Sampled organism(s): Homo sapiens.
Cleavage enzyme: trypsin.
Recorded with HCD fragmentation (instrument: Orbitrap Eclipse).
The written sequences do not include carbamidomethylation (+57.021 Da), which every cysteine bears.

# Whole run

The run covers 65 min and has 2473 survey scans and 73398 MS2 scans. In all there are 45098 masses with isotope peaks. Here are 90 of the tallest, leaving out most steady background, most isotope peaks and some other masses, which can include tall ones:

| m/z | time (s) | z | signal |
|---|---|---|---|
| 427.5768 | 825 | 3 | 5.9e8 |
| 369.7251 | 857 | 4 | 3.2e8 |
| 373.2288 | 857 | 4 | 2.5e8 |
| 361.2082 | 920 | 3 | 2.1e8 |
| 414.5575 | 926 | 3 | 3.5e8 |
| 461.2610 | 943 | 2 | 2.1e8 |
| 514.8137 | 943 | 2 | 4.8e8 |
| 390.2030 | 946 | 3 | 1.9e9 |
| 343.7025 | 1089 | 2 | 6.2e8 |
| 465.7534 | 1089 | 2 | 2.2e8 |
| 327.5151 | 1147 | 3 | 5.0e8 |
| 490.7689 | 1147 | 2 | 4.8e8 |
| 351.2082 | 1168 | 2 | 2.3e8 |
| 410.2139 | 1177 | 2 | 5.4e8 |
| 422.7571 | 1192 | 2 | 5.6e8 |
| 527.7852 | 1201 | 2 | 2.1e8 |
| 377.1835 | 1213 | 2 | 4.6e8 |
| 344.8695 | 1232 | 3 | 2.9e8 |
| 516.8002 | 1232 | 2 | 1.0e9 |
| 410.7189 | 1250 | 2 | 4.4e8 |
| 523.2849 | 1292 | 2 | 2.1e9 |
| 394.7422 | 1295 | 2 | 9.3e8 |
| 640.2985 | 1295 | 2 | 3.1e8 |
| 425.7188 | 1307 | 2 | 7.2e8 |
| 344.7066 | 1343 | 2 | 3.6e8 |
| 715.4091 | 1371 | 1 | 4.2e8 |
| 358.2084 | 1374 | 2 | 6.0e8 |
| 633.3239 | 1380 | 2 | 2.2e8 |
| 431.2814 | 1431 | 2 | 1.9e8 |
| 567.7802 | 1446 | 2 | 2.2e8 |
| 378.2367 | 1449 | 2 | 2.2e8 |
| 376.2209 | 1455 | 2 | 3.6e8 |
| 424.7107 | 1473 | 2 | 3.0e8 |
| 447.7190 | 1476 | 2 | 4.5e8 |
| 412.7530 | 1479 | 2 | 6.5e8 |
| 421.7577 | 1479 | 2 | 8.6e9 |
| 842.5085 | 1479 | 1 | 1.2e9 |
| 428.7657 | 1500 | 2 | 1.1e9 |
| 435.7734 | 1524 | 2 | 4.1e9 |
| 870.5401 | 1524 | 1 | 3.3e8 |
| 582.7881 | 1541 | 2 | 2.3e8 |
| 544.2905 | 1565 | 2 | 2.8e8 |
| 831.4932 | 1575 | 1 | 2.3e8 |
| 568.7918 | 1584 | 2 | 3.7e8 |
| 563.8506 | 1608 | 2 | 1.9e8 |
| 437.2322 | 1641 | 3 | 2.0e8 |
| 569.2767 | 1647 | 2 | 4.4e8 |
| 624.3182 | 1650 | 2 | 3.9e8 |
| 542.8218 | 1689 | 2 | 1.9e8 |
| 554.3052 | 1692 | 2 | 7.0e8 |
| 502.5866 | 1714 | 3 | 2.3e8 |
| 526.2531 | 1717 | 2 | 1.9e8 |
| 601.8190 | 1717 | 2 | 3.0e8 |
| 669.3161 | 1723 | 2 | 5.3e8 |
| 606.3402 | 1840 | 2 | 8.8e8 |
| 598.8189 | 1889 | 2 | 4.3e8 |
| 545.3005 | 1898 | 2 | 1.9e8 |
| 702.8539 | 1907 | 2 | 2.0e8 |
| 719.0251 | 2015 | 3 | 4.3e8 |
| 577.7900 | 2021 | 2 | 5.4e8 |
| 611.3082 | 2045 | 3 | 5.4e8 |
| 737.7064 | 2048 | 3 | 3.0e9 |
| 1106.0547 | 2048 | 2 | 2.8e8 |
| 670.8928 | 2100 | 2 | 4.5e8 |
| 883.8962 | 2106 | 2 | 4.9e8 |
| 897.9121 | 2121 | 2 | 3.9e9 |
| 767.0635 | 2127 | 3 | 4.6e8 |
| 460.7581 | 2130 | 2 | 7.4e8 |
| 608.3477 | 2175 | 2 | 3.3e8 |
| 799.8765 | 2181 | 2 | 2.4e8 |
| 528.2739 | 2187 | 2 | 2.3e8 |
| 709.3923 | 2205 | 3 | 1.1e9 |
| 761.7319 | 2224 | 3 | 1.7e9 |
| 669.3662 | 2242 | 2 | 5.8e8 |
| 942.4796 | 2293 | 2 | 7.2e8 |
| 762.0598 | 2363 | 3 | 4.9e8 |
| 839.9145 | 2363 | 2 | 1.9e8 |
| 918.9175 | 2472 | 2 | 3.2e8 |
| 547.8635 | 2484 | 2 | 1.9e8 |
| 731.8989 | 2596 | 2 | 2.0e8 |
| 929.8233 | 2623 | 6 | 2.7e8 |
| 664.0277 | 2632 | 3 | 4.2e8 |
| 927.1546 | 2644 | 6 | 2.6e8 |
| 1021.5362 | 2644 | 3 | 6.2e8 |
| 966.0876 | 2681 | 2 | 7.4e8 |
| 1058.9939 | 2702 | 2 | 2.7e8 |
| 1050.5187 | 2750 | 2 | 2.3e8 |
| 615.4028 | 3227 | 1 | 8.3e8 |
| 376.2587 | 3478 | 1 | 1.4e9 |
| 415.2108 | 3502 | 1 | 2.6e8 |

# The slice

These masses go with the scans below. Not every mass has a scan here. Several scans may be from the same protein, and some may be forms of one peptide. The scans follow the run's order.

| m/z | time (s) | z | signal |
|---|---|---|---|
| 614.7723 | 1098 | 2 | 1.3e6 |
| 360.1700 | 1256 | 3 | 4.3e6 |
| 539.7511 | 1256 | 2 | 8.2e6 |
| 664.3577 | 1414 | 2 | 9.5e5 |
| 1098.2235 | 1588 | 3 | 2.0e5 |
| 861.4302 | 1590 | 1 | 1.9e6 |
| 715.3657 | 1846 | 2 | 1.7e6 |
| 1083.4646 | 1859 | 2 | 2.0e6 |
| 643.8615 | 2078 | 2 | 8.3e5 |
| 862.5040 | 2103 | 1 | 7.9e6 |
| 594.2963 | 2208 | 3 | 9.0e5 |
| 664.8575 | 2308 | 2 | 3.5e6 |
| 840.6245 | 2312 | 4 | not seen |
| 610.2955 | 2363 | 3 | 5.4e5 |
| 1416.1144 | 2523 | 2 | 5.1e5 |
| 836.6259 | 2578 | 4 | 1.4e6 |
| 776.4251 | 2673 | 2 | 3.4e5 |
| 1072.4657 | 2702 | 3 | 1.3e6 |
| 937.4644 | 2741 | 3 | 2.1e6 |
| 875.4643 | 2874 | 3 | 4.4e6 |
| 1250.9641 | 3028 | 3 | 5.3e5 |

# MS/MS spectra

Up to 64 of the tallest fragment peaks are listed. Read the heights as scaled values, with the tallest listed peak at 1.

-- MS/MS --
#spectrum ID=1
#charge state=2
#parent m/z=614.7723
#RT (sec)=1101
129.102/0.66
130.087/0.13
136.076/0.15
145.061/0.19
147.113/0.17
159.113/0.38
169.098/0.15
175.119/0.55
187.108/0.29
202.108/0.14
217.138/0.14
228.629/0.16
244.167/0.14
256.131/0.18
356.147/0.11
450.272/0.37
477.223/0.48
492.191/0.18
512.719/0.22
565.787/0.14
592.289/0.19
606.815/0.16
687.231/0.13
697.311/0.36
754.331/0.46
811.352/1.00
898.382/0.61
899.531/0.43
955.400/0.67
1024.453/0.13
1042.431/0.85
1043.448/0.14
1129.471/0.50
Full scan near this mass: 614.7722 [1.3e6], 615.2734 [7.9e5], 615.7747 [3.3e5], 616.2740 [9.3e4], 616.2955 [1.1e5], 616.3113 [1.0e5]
Interpretation: VSSGSGGGYGGGMR
Estimated probability: 99%
Also possible: -
Protein: Keratin, type I cytoskeletal 15 (KRT15, P19012) (or a close relative)
Marked peaks:
y9	811.352
y12	1042.431
y11	955.400
y10	898.382
y1	175.119
y13	1129.471
y5	477.223
y8	754.331
a2	159.113
y7	697.311
b2	187.108
y12-H2O 2+	512.719
int. SG	145.061
b3-H2O	256.131
b2-H2O	169.098
Y immonium	136.076

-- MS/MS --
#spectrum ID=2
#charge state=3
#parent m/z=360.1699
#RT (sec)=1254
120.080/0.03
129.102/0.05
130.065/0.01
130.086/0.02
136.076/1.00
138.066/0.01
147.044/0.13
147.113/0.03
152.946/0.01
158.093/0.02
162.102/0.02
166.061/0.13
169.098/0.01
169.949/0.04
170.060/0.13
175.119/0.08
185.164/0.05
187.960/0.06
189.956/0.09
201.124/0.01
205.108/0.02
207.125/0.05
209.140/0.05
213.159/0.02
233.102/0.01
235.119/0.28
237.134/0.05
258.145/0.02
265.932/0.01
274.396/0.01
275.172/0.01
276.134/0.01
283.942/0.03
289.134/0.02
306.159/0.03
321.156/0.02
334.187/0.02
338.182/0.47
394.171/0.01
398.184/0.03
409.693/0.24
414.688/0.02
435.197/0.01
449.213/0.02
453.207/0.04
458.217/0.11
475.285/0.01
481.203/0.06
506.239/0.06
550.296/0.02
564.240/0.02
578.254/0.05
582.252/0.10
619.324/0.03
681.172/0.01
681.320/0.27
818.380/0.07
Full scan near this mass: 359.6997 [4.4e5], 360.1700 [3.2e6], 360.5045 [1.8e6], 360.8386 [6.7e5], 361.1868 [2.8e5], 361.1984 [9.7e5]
Interpretation: YPHVEDYR
Estimated probability: 99%
Also possible: -
Protein: Proteasome activator complex subunit 3 (PSME3, P61289)
Marked peaks:
Y immonium	136.076
y2	338.182
int. PH	235.119
y5	681.320
y6 2+	409.693
y7 2+	458.217
y4	582.252
y1	175.119
y6	818.380
int. HVED	481.203
int. PHVED	578.254
int. HV-CO	209.140
int. PH-CO	207.125
int. HV	237.134
y3	453.207
b3	398.184
y4-H2O	564.240
y1-NH3	158.093
y7-H2O 2+	449.213
int. PHV	334.187
y2-NH3	321.156
y3-H2O	435.197

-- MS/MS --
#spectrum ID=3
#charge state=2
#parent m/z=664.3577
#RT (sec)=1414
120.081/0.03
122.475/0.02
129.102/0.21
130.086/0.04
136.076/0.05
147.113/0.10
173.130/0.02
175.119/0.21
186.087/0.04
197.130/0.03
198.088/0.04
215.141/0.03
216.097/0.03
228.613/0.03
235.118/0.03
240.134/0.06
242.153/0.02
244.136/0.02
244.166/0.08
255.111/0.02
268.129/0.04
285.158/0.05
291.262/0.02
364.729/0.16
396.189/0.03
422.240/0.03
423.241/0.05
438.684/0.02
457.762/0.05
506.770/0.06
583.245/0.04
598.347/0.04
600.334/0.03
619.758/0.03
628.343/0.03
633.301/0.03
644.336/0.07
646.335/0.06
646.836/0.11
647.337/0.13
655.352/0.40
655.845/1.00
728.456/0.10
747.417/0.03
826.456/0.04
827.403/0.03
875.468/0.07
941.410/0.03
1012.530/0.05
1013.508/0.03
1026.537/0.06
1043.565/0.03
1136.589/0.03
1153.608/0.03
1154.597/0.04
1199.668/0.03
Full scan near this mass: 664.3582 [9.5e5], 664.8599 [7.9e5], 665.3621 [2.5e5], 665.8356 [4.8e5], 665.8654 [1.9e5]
Interpretation: QGVEADINGLRR
Estimated probability: 99%
Also possible: -
Protein: Keratin, type I cytoskeletal 15 (KRT15, P19012) (or a close relative)
Marked peaks:
parent-NH3 2+	655.845
parent-H2O 2+	655.352
y1	175.119
y6 2+	364.729
y6	728.456
y9-NH3	1026.537
y8 2+	457.762
b3	285.158
b2	186.087
y5-NH3	598.347
b3-NH3	268.129
y7-NH3	826.456
b6-NH3	583.245
b11	1153.608
b4-H2O	396.189
y7 2+	422.240
b11-NH3	1136.589
y9	1043.565
y11	1199.668
y11 2+	600.334
b8	827.403

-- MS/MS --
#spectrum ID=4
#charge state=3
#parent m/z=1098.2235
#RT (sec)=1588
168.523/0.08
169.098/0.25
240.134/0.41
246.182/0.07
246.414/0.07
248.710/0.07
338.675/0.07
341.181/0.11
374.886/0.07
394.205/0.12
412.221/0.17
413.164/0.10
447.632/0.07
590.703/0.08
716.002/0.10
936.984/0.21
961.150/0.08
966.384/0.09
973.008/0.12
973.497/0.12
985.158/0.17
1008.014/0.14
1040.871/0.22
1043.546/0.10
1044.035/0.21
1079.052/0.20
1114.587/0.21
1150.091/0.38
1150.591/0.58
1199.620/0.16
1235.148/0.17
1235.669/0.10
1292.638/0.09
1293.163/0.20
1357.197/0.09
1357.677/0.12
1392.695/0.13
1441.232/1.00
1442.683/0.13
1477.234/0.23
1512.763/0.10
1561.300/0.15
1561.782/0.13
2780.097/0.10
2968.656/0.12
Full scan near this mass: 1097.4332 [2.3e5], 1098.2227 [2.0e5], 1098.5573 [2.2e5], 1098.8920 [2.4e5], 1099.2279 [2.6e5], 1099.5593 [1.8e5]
Interpretation: TAPAAPAEDAVAAAAAAPSEPSEPSRPSPQPKPR
Estimated probability: 90%
Also possible: -
Protein: Pleckstrin homology-like domain family A member 2 (PHLDA2, Q53GA4)
Marked peaks:
y29 2+	1441.232
y23 2+ isotope	1150.591
int. APA	240.134
y23 2+	1150.091
int. AP	169.098
y22 2+	1114.587
y17 2+	936.984
y21 2+	1079.052
y25 2+	1235.148
b5	412.221
y24 2+	1199.620
y19 2+	1008.014
y28 2+	1392.695
b5-H2O	394.205
b4	341.181
y20 2+	1043.546
int. PAED	413.164
y26 2+	1292.638
y27 2+	1357.197

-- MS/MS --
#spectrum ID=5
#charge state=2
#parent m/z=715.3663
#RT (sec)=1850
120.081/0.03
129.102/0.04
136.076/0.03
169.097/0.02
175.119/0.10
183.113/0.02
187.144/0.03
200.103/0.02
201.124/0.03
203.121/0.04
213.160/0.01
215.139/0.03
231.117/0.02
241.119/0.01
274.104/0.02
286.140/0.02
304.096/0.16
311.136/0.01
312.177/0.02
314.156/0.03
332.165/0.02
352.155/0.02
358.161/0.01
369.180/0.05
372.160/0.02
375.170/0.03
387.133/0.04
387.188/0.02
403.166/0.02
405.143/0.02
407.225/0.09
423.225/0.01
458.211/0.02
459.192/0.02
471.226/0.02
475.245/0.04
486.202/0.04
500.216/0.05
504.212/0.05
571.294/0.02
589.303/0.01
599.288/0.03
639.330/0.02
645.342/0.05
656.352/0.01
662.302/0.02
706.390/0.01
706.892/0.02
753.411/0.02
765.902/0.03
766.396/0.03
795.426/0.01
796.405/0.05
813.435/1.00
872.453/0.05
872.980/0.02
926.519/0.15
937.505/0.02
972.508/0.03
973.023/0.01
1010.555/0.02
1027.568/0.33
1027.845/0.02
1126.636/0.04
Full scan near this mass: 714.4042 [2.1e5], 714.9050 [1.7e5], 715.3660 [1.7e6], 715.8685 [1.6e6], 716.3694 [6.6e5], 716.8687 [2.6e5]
Interpretation: GDMVTLPAGIYHR
Estimated probability: 99%
Also possible: -
Protein: Acireductone dioxygenase (ADI1, Q9BV57)
Marked peaks:
y7	813.435
y9	1027.568
b3	304.096
y8	926.519
y1	175.119
y7 2+	407.225
y7-NH3	796.405
b5	504.212
y5	645.342
b5-H2O	486.202
y10	1126.636
y3	475.245
int. MV-CO	203.121
Y immonium	136.076
int. TL-CO	187.144
b6-H2O	599.288
int. TL	215.139
int. MVT-H2O	314.156
int. VT	201.124
a4	375.170
int. MV	231.117
int. MVT	332.165
y3-NH3	458.211
b4	403.166
y4-NH3	571.294
int. PA	169.097
int. VT-H2O	183.113
y2	312.177

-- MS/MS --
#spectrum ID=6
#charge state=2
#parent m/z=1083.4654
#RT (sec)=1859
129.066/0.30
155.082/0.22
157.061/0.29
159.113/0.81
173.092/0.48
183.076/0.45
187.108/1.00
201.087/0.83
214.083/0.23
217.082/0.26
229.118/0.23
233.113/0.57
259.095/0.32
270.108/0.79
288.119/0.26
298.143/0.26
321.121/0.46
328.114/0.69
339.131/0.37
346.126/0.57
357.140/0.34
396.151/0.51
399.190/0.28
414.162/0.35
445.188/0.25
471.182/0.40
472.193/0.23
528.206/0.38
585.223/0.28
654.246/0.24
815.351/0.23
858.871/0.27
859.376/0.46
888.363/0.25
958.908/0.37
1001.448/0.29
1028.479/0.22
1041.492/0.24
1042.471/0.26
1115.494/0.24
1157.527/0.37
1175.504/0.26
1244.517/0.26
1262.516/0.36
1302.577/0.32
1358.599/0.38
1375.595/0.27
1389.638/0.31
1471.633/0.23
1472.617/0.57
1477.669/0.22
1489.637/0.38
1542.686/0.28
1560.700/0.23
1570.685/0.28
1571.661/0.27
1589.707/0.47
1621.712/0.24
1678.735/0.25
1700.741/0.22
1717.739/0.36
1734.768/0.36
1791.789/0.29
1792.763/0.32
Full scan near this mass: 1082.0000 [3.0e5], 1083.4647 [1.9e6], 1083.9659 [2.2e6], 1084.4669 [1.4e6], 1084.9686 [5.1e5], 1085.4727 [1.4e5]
Interpretation: EASSGGGGSSSNFHINVEESVD
Estimated probability: 99%
Also possible: -
Protein: Keratin, type I cytoskeletal 15 (KRT15, P19012) (or a close relative)
Marked peaks:
int. SV	187.108
b2	201.087
int. SV-CO	159.113
b3-H2O	270.108
int. EES-H2O	328.114
int. EES	346.126
y2	233.113
b16-NH3	1472.617
a2	173.092
b18 2+	859.376
b2-H2O	183.076
b6-H2O	471.182
b16	1489.637
b7-H2O	528.206
b20-NH3 2+	958.908
b18	1717.739
b14	1262.516
y17	1734.768
b5-H2O	414.162
b4-H2O	357.140
int. EE	259.095
y12	1389.638
y18	1791.789
b8-H2O	585.223
b17-H2O	1570.685
y17-H2O 2+	858.871
b15	1375.595
b17-NH3	1571.661
int. ES	217.082
b3	288.119
b14-H2O	1244.517
y9	1041.492
int. VE	229.118
b16-H2O	1471.633
b18-NH3	1700.741

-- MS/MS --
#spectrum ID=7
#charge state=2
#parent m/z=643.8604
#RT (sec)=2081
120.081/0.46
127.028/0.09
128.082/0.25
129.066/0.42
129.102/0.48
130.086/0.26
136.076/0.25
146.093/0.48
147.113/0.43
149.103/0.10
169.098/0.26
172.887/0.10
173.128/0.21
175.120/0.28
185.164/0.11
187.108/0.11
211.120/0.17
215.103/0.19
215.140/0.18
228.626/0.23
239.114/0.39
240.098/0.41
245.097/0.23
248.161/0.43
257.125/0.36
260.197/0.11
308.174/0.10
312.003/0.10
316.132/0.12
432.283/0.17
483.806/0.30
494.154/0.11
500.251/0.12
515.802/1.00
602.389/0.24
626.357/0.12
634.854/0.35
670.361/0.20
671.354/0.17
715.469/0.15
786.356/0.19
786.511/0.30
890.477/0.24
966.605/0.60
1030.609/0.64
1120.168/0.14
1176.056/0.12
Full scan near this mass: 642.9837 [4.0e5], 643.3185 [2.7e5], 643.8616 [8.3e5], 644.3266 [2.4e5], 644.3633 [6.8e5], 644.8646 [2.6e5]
Interpretation: QQPM(+15.99)ALAVALTK
Estimated probability: 99%
Also possible: -
Protein: Lysosomal alpha-glucosidase (GAA, P10253)
Marked peaks:
y10 2+	515.802
y10	1030.609
y10-CH4SO	966.605
y1-H2O	129.102
y2	248.161
y1	147.113
b2-NH3	240.098
b2-H2O	239.114
b2	257.125
parent-H2O 2+	634.854
y8	786.511
y10-CH4SO 2+	483.806
y1-NH3	130.086
y6	602.389
int. PM(+15.99)	245.097
int. LT	215.140
y4	432.283
y7	715.469
int. PM(+15.99)ALA	500.251
int. PM(+15.99)A	316.132

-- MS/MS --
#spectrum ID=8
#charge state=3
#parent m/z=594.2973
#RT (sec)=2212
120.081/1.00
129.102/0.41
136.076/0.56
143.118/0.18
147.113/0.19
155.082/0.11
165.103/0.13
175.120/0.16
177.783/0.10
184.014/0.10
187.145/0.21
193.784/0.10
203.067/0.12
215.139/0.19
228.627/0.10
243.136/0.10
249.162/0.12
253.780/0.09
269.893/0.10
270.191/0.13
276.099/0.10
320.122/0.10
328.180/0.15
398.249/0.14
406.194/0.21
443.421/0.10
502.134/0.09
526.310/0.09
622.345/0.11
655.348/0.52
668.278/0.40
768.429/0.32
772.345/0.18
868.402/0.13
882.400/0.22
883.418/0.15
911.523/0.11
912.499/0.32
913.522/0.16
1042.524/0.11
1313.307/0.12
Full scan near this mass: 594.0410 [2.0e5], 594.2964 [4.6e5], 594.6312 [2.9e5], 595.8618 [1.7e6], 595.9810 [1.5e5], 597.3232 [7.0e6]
Interpretation: RLQQELMTLMMSGDK
Estimated probability: 99%
Also possible: -
Protein: Ubiquitin-conjugating enzyme E2 C (UBE2C, O00762)
Marked peaks:
b5	655.348
y1-H2O	129.102
y6	668.278
b6	768.429
y8	882.400
y4	406.194
y1	147.113
b5 2+	328.180
b3	398.249
b2	270.191
int. MSG	276.099
b4	526.310

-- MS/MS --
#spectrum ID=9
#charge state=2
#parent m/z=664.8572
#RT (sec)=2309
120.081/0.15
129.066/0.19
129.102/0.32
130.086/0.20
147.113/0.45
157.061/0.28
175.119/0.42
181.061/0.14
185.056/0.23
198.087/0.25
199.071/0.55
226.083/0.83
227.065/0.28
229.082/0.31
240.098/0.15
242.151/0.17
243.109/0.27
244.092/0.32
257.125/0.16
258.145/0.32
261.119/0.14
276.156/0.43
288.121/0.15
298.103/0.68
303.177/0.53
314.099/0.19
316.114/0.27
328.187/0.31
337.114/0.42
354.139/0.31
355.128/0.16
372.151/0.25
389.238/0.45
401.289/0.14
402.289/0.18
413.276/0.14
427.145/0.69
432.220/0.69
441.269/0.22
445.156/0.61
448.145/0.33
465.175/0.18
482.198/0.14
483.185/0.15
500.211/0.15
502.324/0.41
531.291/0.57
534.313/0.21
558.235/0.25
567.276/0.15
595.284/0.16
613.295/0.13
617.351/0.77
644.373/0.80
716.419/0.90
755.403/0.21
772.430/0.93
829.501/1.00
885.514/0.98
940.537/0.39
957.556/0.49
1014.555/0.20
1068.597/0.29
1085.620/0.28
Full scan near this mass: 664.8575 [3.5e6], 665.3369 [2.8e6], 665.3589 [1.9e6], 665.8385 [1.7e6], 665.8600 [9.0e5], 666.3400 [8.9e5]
Interpretation: (+42.01)-SNQQLVDIIEK
Estimated probability: 35%
Also possible: -
Protein: Proteasome activator complex subunit 3 (PSME3, P61289), if the peptide is right
Marked peaks:
y7	829.501
y6	716.419
b2-H2O	226.083
y5	617.351
y8	957.556
y1	147.113
y3	389.238
y2	276.156
y4	502.324
y8-NH3	940.537
y2-H2O	258.145
b2	244.092
y1-H2O	129.102
b3-H2O	354.139
int. LVD	328.187
y9-NH3	1068.597
y9	1085.620
b2-NH3	227.065
int. NQ	243.109
b3	372.151
int. LVDI	441.269
y9-H2O 2+	534.313
y1-NH3	130.086
int. QL	242.151
b3-NH3	355.128
int. QQ	257.125
b5-H2O	595.284
b4-NH3	483.185
b4	500.211
b4-H2O	482.198
b5	613.295

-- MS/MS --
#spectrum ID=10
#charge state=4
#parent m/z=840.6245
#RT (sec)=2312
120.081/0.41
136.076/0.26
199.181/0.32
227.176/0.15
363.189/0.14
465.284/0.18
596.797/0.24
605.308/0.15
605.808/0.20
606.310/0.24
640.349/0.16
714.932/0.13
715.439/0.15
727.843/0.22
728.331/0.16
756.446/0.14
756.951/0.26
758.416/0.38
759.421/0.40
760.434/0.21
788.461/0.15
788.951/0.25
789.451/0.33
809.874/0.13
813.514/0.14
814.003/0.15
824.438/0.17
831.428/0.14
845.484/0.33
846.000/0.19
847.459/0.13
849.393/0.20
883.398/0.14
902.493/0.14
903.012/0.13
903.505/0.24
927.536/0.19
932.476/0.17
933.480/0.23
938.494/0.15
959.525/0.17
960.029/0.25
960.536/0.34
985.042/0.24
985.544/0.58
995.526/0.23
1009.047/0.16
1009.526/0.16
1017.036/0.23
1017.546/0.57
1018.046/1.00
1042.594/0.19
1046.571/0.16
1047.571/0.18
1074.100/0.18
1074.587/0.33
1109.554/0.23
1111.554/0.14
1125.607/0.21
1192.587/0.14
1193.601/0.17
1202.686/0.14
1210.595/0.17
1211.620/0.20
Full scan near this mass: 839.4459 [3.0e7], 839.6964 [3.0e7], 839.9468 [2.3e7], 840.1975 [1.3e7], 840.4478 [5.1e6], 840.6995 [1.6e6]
Interpretation: KSDGVHTVETEVGDYM(+15.99)FCFDNTFSTISEK
Estimated probability: 60%
Also possible: -
Protein: Transmembrane emp24 domain-containing protein 5 (TMED5, Q9Y3A6), if the peptide is right
Marked peaks:
F immonium	120.081
Y immonium	136.076
b6-H2O	606.310
b14 2+	727.843
b8	824.438
y3	363.189

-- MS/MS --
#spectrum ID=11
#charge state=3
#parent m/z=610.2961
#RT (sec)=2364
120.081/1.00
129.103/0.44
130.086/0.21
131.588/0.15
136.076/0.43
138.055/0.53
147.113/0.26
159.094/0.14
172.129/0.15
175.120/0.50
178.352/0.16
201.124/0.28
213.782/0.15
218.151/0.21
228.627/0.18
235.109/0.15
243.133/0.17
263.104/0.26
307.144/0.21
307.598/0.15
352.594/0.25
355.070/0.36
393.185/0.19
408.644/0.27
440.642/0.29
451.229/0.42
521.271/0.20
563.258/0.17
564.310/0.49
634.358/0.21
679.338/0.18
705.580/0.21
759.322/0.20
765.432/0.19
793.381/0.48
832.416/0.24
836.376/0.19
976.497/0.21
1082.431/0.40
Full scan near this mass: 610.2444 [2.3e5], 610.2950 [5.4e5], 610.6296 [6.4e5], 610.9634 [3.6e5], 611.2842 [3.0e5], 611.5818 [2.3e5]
Interpretation: ERNYSWMDIITICK
Estimated probability: 99%
Also possible: -
Protein: Acireductone dioxygenase (ADI1, Q9BV57)
Marked peaks:
y1-H2O	129.103
Y immonium	136.076
b8	1082.431
y1	147.113
y2	307.144
y1-NH3	130.086
y8-NH3	976.497
y5	634.358
y4	521.271
b6	836.376
b4	563.258
W immonium	159.094

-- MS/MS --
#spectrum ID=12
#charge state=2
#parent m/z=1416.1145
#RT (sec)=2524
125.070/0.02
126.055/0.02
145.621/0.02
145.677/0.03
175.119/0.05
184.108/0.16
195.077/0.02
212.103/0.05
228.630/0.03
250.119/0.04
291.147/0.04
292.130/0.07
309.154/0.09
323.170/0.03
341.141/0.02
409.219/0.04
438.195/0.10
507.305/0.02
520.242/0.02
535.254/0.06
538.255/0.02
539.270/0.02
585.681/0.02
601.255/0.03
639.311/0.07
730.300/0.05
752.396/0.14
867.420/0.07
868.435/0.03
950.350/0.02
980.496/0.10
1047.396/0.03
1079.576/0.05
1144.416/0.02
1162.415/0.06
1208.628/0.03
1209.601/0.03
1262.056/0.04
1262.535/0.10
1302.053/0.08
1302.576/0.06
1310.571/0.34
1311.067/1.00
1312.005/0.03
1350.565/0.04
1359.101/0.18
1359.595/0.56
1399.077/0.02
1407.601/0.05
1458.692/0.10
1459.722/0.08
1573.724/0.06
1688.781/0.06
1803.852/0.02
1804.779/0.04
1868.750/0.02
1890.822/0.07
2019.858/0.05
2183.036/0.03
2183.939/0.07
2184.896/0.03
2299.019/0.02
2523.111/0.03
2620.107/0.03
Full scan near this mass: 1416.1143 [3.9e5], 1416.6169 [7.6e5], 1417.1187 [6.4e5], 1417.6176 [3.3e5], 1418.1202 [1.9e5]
Interpretation: NPPPQDYESDDDSYEVLDLTEYAR
Estimated probability: 99%
Also possible: -
Protein: FUN14 domain-containing protein 1 (FUNDC1, Q8IVP5)
Marked peaks:
y22 2+ isotope	1311.067
y23 2+ isotope	1359.595
y22 2+	1310.571
y23 2+	1359.101
a2	184.108
y6	752.396
y12	1458.692
y8	980.496
int. PPQD	438.195
b3	309.154
y22-NH3 2+	1302.053
y7	867.420
b3-NH3	292.130
y5	639.311
y16	1890.822
y13	1573.724
y14	1688.781
int. PPPQD	535.254
y1	175.119
y9	1079.576
y17	2019.858
b2	212.103
parent-NH3 2+	1407.601
int. PPQDYE	730.300
y3	409.219
b3-H2O	291.147
y21 2+	1262.056
y23-NH3 2+	1350.565
y10	1208.628
y21	2523.111
int. PPQ	323.170
y22	2620.107
y4	538.255
y4-H2O	520.242
b2-NH3	195.077

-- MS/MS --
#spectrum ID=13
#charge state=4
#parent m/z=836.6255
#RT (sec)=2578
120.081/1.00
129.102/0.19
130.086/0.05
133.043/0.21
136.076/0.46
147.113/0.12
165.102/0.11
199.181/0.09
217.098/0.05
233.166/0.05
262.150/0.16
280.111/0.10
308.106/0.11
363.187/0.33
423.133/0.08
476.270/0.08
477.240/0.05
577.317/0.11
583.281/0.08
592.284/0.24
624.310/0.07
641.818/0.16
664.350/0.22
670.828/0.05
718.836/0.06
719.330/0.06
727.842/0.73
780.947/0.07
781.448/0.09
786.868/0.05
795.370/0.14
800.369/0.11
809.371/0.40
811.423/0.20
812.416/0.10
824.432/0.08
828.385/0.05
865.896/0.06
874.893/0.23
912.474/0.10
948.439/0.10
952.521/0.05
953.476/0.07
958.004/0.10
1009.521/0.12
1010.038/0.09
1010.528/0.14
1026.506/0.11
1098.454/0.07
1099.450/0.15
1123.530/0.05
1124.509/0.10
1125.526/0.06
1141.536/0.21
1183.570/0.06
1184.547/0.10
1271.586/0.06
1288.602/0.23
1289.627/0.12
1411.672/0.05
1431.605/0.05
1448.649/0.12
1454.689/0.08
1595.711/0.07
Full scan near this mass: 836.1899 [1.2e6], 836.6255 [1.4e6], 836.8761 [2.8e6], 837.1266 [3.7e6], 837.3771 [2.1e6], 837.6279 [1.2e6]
Interpretation: KSDGVHTVETEVGDYMFCFDNTFSTISEK
Estimated probability: 99%
Also possible: -
Protein: Transmembrane emp24 domain-containing protein 5 (TMED5, Q9Y3A6)
Marked peaks:
F immonium	120.081
b14 2+	727.842
Y immonium	136.076
b15 2+	809.371
y3	363.187
b11 2+	592.284
y11	1288.602
b16 2+	874.893
y6	664.350
C(cam) immonium	133.043
y10	1141.536
y7	811.423
y1-H2O	129.102
b12 2+	641.818
y12	1448.649
y1	147.113
y9	1026.506
b15-H2O 2+	800.369
y5	577.317
int. FC	308.106
y8	912.474
b17 2+	948.439
int. FC-CO	280.111
y10-NH3	1124.509
int. CFD	423.133
b11-H2O 2+	583.281
y4	476.270
b8	824.432
b14	1454.689
b9	953.476
y13	1595.711
b6	624.310
b11	1183.570
b16-H2O 2+	865.896
b14-NH3 2+	719.330
y11-NH3	1271.586
b14-H2O 2+	718.836
b9 2+	477.240
y10-H2O	1123.530
y12-NH3	1431.605
y1-NH3	130.086

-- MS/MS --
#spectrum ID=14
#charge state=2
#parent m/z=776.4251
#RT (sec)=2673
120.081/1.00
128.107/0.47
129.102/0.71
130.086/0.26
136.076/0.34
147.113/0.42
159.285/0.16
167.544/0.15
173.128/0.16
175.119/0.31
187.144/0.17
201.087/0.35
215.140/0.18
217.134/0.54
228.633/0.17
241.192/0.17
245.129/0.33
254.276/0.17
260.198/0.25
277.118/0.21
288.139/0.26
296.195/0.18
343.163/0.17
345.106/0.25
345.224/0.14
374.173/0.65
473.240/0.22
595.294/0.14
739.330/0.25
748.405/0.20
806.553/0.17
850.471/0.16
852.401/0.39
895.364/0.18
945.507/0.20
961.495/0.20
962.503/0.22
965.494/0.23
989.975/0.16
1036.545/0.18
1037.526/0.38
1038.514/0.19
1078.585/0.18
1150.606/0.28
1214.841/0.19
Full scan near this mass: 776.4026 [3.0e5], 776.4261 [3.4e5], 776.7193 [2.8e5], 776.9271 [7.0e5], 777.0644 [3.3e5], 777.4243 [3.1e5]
Interpretation: no reliable match

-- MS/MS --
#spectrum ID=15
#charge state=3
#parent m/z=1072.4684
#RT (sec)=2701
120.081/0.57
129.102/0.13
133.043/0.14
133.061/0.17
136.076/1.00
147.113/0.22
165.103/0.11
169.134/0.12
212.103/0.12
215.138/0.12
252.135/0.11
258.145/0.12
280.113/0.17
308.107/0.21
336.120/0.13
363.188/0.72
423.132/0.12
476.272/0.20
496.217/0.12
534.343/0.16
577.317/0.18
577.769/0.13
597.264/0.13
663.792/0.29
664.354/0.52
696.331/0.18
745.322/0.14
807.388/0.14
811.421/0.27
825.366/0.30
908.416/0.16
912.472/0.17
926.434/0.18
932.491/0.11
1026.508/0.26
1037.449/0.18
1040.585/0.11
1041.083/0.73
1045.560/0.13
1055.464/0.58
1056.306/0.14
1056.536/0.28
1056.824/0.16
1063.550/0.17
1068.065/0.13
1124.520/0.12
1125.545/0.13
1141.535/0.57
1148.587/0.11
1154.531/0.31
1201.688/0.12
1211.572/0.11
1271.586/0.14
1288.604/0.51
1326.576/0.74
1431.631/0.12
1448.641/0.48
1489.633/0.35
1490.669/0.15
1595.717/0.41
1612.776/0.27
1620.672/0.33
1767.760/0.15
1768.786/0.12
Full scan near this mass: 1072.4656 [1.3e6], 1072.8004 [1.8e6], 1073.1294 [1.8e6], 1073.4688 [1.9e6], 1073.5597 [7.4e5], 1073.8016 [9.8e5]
Relative to scan 13, the neutral mass is about 128.09 Da lighter. Shared peaks include that scan's y6, y7, y8, y9, y10, y11, y12 and y13. Shifted by that mass, divided by the ion's charge: scan 13's b6 to 496.217 (b5 here), b8 to 696.331 (b7 here), b11 to 1055.464 (b10 here), b12 2+ to 577.769 (b11 2+ here), b14 to 1326.576 (b13 here).
Interpretation: SDGVHTVETEVGDYMFCFDNTFSTISEK
Estimated probability: 99%
Also possible: -
Protein: Transmembrane emp24 domain-containing protein 5 (TMED5, Q9Y3A6)
Marked peaks:
Y immonium	136.076
b13	1326.576
y3	363.188
b10	1055.464
F immonium	120.081
y10	1141.535
y6	664.354
y11	1288.604
y12	1448.641
y13	1595.717
b14	1489.633
b15	1620.672
b11	1154.531
b8	825.366
b13 2+	663.792
y7	811.421
y9	1026.508
y1	147.113
int. FC	308.107
y4	476.272
b7	696.331
y5	577.317
b10-H2O	1037.449
b9	926.434
y8	912.472
int. FC-CO	280.113
b9-H2O	908.416
b16	1767.760
y11-NH3	1271.586
b14 2+	745.322
C(cam) immonium	133.043
int. GDY	336.120
b6	597.264
y1-H2O	129.102
b11 2+	577.769
b5	496.217
int. TI	215.138
y10-NH3	1124.520
y12-NH3	1431.631
int. CFD	423.132
y2-H2O	258.145
b12	1211.572

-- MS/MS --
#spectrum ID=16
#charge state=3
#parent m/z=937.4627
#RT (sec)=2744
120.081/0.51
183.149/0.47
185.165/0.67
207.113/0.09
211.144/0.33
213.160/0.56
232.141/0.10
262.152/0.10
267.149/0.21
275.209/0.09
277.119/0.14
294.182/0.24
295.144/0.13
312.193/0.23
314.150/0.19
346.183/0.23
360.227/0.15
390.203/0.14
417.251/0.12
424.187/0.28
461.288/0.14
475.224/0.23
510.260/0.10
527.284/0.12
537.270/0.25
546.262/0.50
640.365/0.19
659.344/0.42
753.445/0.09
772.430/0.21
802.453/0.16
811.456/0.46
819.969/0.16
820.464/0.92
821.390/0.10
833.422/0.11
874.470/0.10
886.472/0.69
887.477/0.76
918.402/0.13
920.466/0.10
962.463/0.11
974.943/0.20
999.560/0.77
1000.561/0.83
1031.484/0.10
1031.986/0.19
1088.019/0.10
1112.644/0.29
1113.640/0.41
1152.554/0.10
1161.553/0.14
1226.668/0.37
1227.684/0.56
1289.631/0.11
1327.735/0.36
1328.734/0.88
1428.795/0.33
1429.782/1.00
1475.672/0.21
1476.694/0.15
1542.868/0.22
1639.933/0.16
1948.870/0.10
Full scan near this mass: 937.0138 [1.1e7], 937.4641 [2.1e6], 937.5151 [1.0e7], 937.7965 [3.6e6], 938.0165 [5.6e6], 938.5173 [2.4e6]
Interpretation: VIFFELILDNMGEQAQEQEDWKK
Estimated probability: 99%
Also possible: -
Protein: Transmembrane emp24 domain-containing protein 5 (TMED5, Q9Y3A6)
Marked peaks:
a2	185.165
b2	213.160
F immonium	120.081
y12	1475.672
y16 2+	974.943
y17 2+ isotope	1031.986
b3	360.227
y3	461.288
y9	1161.553
y15 2+	918.402
y10	1289.631
y7	962.463
y6	833.422
y19 2+	1152.554
y17 2+	1031.484
y18 2+	1088.019
y16	1948.870
y2	275.209
Probable co-eluting peptide: FSPLTTNLINLLAENGR, charge 2, m/z 937.01; its peaks: y2 232.141, y3 346.183, y4 475.224, y5 546.262, y7 772.430, b8 874.470, y8 886.472, y9 999.560, y10 1112.644, y12 1327.735

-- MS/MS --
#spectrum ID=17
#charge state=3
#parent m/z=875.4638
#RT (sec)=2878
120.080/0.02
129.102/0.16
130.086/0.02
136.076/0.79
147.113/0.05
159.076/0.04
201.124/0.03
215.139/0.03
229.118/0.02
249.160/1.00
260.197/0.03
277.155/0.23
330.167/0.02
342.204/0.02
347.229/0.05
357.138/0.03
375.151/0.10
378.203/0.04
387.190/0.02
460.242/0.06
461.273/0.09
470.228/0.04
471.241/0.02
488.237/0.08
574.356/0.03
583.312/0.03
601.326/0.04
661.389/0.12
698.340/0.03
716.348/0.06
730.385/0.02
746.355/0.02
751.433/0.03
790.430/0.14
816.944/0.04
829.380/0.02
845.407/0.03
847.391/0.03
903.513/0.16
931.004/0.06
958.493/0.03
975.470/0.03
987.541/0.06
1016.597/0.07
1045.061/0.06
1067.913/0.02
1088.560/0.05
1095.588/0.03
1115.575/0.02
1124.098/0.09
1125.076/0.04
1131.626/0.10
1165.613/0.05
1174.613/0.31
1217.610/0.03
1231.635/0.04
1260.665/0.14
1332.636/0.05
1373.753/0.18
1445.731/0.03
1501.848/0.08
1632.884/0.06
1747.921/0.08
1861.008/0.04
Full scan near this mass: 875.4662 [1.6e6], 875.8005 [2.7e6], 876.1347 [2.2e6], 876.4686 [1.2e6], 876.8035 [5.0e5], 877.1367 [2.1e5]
Interpretation: YITGTDILDMKLEDILESINSIK
Estimated probability: 99%
Also possible: -
Protein: Transmembrane emp24 domain-containing protein 5 (TMED5, Q9Y3A6)
Marked peaks:
a2	249.160
Y immonium	136.076
y21 2+	1174.613
b2	277.155
y12	1373.753
y1-H2O	129.102
y8	903.513
y7	790.430
y11	1260.665
y6	661.389
y10	1131.626
int. TGTD	375.151
y20 2+	1124.098
y4	461.273
y15	1747.921
y13	1501.848
y9	1016.597
y16 2+	931.004
y14	1632.884
y18 2+	1045.061
y17 2+	987.541
y1	147.113
y21-H2O 2+	1165.613
y3	347.229
y14 2+	816.944
b3	378.203
y16	1861.008
int. TG	159.076
y5	574.356
y2	260.197
int. IT	215.139
y13 2+	751.433
int. SI	201.124
y19 2+	1095.588
int. TDI	330.167
int. DI	229.118
int. DIL	342.204
y1-NH3	130.086
int. GTDI	387.190
y20-NH3 2+	1115.575

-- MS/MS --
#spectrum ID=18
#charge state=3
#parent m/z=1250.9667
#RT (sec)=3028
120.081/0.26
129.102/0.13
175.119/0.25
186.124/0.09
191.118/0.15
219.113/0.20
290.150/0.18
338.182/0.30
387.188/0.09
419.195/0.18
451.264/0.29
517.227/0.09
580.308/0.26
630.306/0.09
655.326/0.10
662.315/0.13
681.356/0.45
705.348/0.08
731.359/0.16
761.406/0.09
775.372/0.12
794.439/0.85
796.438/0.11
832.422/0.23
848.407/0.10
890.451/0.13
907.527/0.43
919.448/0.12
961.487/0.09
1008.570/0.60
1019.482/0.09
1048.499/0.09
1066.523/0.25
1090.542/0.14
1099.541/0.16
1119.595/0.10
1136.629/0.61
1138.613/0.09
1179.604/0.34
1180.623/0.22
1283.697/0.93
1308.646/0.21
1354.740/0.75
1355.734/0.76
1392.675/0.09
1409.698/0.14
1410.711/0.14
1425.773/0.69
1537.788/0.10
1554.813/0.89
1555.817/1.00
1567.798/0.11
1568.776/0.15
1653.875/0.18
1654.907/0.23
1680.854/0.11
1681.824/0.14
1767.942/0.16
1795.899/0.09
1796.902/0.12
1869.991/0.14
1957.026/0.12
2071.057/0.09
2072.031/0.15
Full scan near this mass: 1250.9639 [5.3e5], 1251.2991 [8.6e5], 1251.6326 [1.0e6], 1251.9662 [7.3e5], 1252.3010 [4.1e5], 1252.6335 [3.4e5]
Interpretation: AFAEKN(+0.98)GLSFIETSALDSTNVEAAFQTILTEIYR
Estimated probability: 98%
Also possible: -
Protein: Ras-related protein Rab-11A (RAB11A, P62491)
Marked peaks:
y13 isotope	1555.817
y10	1283.697
y13	1554.813
y6	794.439
y11 isotope	1355.734
y11	1354.740
y12	1425.773
y9	1136.629
y8	1008.570
y5	681.356
y7	907.527
b11	1179.604
y2	338.182
y3	451.264
y4	580.308
F immonium	120.081
b10	1066.523
y1	175.119
b8	832.422
b12	1308.646
b2	219.113
b4	419.195
y14	1653.875
b3	290.150
y15	1767.942
a2	191.118
b13 isotope	1410.711
b13	1409.698
b6	662.315
b9	919.448
b15-H2O 2+	775.372
b17 isotope	1796.902
b16	1680.854
y9-NH3	1119.595
y13-NH3	1537.788
b13-NH3	1392.675
y18	2071.057
b10-H2O	1048.499
b17	1795.899
int. SALD	387.188
b13 2+	705.348

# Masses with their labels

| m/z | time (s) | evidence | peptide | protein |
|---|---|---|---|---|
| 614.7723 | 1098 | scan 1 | VSSGSGGGYGGGMR | KRT15 (or a close relative) |
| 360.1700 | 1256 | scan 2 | YPHVEDYR | PSME3 |
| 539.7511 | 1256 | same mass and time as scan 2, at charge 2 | YPHVEDYR | PSME3 |
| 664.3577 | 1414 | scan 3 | QGVEADINGLRR | KRT15 (or a close relative) |
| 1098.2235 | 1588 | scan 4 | TAPAAPAEDAVAAAAAAPSEPSEPSRPSPQPKPR | PHLDA2 |
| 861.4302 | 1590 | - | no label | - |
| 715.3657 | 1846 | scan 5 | GDMVTLPAGIYHR | ADI1 |
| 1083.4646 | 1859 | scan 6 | EASSGGGGSSSNFHINVEESVD | KRT15 (or a close relative) |
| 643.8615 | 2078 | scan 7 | QQPM(+15.99)ALAVALTK | GAA |
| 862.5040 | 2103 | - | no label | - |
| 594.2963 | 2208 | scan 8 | RLQQELMTLMMSGDK | UBE2C |
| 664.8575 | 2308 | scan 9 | (+42.01)-SNQQLVDIIEK (only a guess) | PSME3, if the peptide is right |
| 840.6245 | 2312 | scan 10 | KSDGVHTVETEVGDYM(+15.99)FCFDNTFSTISEK (uncertain) | TMED5, if the peptide is right |
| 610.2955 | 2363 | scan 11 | ERNYSWMDIITICK | ADI1 |
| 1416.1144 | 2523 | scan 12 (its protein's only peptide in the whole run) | NPPPQDYESDDDSYEVLDLTEYAR | FUNDC1 (rests on one peptide) |
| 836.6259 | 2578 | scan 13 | KSDGVHTVETEVGDYMFCFDNTFSTISEK | TMED5 |
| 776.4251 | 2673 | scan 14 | no label | - |
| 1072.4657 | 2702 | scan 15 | SDGVHTVETEVGDYMFCFDNTFSTISEK | TMED5 |
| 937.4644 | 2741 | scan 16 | VIFFELILDNMGEQAQEQEDWKK | TMED5 |
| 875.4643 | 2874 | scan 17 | YITGTDILDMKLEDILESINSIK | TMED5 |
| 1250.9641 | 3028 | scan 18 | AFAEKN(+0.98)GLSFIETSALDSTNVEAAFQTILTEIYR | RAB11A |

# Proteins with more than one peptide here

- Scans 1, 3 and 6: 3 peptides of Keratin, type I cytoskeletal 15 (KRT15, P19012). These scans cover residues 52-65, 203-214 and 424-445 of its 456 residues. 1 of the peptides could also come from a close relative.
- Scans 5 and 11: 2 peptides of Acireductone dioxygenase (ADI1, Q9BV57). These scans cover residues 58-71 and 122-134 of its 179 residues.
- Scans 13, 15, 16 and 17: 4 peptides of Transmembrane emp24 domain-containing protein 5 (TMED5, Q9Y3A6). These scans cover residues 90-164 of its 229 residues. Scan 10 may belong here too.